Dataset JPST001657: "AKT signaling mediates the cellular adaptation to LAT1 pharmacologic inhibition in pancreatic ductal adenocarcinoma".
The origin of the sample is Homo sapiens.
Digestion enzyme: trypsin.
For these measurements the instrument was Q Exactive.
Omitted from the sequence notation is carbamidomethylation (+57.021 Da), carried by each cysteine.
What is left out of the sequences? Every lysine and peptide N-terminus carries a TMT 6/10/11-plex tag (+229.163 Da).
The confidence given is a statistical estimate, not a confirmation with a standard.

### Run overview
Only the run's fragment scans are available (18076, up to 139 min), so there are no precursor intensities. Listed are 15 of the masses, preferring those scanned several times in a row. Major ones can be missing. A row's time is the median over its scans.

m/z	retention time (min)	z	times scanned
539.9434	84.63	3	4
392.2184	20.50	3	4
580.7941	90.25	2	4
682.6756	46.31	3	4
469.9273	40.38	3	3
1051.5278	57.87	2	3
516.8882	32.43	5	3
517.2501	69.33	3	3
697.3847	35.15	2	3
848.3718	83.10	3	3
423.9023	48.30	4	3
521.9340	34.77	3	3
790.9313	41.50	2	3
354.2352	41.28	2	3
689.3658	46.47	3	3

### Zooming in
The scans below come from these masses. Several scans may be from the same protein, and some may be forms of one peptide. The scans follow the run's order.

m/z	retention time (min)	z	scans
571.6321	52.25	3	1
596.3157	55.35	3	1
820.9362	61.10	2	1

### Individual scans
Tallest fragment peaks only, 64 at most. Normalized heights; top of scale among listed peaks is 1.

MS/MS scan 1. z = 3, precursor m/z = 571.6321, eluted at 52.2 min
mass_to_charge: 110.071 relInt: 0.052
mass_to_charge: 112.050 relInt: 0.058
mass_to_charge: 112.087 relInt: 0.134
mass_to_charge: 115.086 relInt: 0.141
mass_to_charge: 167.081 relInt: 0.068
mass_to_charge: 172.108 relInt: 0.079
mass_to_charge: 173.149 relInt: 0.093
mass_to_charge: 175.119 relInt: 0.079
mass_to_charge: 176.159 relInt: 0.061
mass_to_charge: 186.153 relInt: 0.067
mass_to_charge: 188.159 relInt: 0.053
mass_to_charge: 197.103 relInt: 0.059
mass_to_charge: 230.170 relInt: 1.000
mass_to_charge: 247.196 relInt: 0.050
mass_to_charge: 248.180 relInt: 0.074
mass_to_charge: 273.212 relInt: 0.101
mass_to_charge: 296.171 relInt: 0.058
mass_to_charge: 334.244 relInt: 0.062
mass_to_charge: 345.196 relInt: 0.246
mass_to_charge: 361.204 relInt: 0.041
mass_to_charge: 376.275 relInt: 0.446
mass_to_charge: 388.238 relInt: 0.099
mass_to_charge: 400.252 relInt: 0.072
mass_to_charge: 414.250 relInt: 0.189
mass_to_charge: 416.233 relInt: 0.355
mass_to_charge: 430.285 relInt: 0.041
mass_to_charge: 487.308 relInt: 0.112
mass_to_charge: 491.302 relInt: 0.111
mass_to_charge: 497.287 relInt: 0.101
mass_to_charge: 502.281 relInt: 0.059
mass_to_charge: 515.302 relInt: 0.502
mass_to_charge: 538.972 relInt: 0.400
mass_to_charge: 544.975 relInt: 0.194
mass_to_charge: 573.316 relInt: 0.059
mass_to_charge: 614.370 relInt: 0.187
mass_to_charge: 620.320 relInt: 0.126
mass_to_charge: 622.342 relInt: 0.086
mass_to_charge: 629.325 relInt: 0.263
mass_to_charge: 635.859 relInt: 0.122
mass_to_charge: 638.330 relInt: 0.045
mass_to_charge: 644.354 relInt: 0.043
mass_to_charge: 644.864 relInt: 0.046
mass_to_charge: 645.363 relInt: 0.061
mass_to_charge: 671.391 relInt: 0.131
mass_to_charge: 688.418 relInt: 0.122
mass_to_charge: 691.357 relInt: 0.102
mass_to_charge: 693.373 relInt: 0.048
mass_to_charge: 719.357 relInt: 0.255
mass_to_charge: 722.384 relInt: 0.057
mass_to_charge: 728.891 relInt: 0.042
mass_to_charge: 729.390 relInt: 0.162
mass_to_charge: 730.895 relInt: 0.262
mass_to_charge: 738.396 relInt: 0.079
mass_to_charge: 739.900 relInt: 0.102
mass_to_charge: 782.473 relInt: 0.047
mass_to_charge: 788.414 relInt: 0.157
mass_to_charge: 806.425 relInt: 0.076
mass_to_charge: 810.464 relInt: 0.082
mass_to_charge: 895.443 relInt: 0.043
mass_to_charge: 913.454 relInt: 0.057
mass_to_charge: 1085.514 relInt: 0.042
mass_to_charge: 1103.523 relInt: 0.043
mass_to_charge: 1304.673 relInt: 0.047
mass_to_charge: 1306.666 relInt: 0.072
Peaks accounted for:
y1 +K 376.275
y2 +D 491.302
y3 +M 622.342
b1 +D 345.196
b2 +A 416.233
b3 +V 515.302
b4 +V 614.370
b5 +G 671.391
b6 2+ +R 414.250
y4-H3PO4 691.357
y5-H3PO4 788.414
y10-H3PO4 2+ 635.859
b3-H2O 497.287
b6-NH3 810.464
b10-H3PO4 2+ 620.320
a2 388.238
a3 487.308
prec-H3PO4 3+ 538.972
imm R-NH3 112.087
cleaved tag 230.170
First choice: DAVVGRPS[Phospho]MDK
Reliability: confident

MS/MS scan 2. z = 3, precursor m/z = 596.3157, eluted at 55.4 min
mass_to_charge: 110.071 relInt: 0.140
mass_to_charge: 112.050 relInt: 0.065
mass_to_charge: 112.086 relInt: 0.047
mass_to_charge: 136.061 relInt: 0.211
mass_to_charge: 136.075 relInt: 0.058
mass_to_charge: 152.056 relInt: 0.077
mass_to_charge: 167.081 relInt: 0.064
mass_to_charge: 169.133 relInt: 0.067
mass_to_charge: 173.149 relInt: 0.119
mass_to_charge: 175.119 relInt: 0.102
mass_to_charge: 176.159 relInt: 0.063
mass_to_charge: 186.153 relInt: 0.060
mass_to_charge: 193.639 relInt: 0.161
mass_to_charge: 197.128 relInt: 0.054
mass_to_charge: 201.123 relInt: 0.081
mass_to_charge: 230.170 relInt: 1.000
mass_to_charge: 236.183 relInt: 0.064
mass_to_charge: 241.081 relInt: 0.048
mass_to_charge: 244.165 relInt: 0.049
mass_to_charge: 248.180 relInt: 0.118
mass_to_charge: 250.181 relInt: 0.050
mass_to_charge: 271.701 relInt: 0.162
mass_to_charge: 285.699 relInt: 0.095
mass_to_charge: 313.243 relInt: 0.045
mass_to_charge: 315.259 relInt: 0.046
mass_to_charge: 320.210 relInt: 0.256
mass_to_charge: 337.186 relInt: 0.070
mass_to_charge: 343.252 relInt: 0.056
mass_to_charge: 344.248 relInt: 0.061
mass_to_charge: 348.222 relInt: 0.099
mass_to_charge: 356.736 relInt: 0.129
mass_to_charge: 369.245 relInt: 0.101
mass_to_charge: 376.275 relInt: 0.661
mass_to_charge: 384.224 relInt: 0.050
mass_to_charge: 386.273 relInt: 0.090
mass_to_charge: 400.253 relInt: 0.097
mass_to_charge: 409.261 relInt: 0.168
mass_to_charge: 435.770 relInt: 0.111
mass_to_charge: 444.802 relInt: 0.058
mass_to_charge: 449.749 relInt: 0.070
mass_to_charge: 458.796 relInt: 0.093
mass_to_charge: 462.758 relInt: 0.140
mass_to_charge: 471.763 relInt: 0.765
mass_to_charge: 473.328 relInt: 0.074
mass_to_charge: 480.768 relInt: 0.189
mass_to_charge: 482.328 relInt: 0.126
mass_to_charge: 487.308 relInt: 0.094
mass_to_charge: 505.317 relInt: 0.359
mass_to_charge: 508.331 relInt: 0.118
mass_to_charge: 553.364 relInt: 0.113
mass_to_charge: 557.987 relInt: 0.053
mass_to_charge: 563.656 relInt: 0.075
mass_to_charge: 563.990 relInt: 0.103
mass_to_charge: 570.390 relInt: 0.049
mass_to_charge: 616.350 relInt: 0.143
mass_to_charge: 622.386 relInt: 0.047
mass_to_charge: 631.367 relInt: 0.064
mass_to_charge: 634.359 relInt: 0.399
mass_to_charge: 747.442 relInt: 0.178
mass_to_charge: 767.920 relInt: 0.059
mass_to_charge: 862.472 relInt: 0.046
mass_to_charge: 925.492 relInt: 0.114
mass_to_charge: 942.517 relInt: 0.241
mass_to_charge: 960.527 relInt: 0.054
Peaks accounted for:
y1 +K 376.275
y2 +E 505.317
y3 +E 634.359
y4 +I 747.442
y5 +D 862.472
b1 +R 386.273
b1 2+ 193.639
b2 2+ +L 250.181
b3 +A 570.390
b3 2+ 285.699
y2-H2O 487.308
y3-H2O 616.350
b2-NH3 482.328
b3-NH3 553.364
b4-H3PO4 2+ 320.210
b7-H3PO4 942.517
b7-H3PO4 2+ 471.763
prec-H3PO4 3+ 563.656
imm R-NH3 112.086
cleaved tag 230.170
prec-H3PO4 3+ isotope 563.990
First choice: RLAS[Phospho]TSDIEEK
Reliability: probable

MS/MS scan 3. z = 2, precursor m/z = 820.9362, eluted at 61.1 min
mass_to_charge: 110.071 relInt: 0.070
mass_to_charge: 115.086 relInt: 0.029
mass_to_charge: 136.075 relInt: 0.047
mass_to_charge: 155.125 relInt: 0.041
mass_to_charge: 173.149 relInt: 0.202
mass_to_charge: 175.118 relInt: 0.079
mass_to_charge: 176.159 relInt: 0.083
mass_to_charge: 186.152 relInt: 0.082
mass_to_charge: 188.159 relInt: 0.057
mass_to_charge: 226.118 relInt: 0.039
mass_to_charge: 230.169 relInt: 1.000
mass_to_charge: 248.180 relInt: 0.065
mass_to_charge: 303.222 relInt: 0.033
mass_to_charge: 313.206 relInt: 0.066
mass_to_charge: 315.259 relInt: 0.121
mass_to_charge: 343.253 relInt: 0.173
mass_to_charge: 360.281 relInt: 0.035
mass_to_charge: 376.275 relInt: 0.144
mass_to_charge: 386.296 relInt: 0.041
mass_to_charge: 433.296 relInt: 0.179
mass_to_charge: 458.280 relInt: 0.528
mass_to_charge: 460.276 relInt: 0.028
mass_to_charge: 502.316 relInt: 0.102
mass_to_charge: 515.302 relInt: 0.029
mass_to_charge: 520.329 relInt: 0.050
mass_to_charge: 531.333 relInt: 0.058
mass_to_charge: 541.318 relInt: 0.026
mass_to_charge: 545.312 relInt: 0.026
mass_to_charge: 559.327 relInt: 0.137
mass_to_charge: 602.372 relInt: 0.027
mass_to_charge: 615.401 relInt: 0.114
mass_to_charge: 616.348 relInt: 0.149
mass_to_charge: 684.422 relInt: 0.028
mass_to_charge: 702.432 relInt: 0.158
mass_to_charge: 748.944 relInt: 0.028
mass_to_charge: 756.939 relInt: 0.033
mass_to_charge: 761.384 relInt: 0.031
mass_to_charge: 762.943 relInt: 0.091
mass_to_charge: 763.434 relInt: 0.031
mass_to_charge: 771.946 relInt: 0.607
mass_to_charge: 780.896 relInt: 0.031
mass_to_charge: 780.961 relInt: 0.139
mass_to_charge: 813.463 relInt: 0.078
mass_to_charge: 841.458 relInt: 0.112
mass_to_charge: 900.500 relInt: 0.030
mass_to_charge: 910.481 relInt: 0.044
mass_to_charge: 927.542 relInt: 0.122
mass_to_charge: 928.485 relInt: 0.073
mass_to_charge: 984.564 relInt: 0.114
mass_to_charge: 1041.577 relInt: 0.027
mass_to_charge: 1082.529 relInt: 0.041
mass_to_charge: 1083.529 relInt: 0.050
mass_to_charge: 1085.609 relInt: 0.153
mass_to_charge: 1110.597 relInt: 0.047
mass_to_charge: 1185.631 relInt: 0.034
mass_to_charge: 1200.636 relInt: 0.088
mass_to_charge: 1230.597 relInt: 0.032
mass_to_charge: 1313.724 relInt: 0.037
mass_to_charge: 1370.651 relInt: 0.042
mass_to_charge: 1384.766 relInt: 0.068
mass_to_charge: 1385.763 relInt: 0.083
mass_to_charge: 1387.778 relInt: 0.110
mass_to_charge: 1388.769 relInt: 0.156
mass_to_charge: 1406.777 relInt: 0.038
Peaks accounted for:
y1 +K 376.275
y2 +G 433.296
b1 +L 343.253
b2 +D 458.280
b3 +T 559.327
b4 +G 616.348
b6 +PQ 841.458
b7 +S 928.485
b8 +L 1041.577
y3-H3PO4 502.316
y4-H3PO4 615.401
y5-H3PO4 702.432
y7-H3PO4 927.542
y8-H3PO4 984.564
y9-H3PO4 1085.609
y10-H3PO4 1200.636
b3-H2O 541.318
b7-H2O 910.481
b9-H3PO4 1110.597
a1 315.259
a3 531.333
a6 813.463
a7 900.500
prec-H3PO4 2+ 771.946
internal-PQ 226.118
cleaved tag 230.169
First choice: LDTGPQSLS[Phospho]GK
Reliability: confident

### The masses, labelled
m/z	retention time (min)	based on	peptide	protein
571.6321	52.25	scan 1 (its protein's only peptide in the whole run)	DAVVGRPS[Phospho]MDK	ATL3 (rests on one peptide)
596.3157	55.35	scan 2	RLAS[Phospho]TSDIEEK	PPP1R12A
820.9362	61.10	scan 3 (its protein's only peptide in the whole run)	LDTGPQSLS[Phospho]GK	GTF2F1 (rests on one peptide)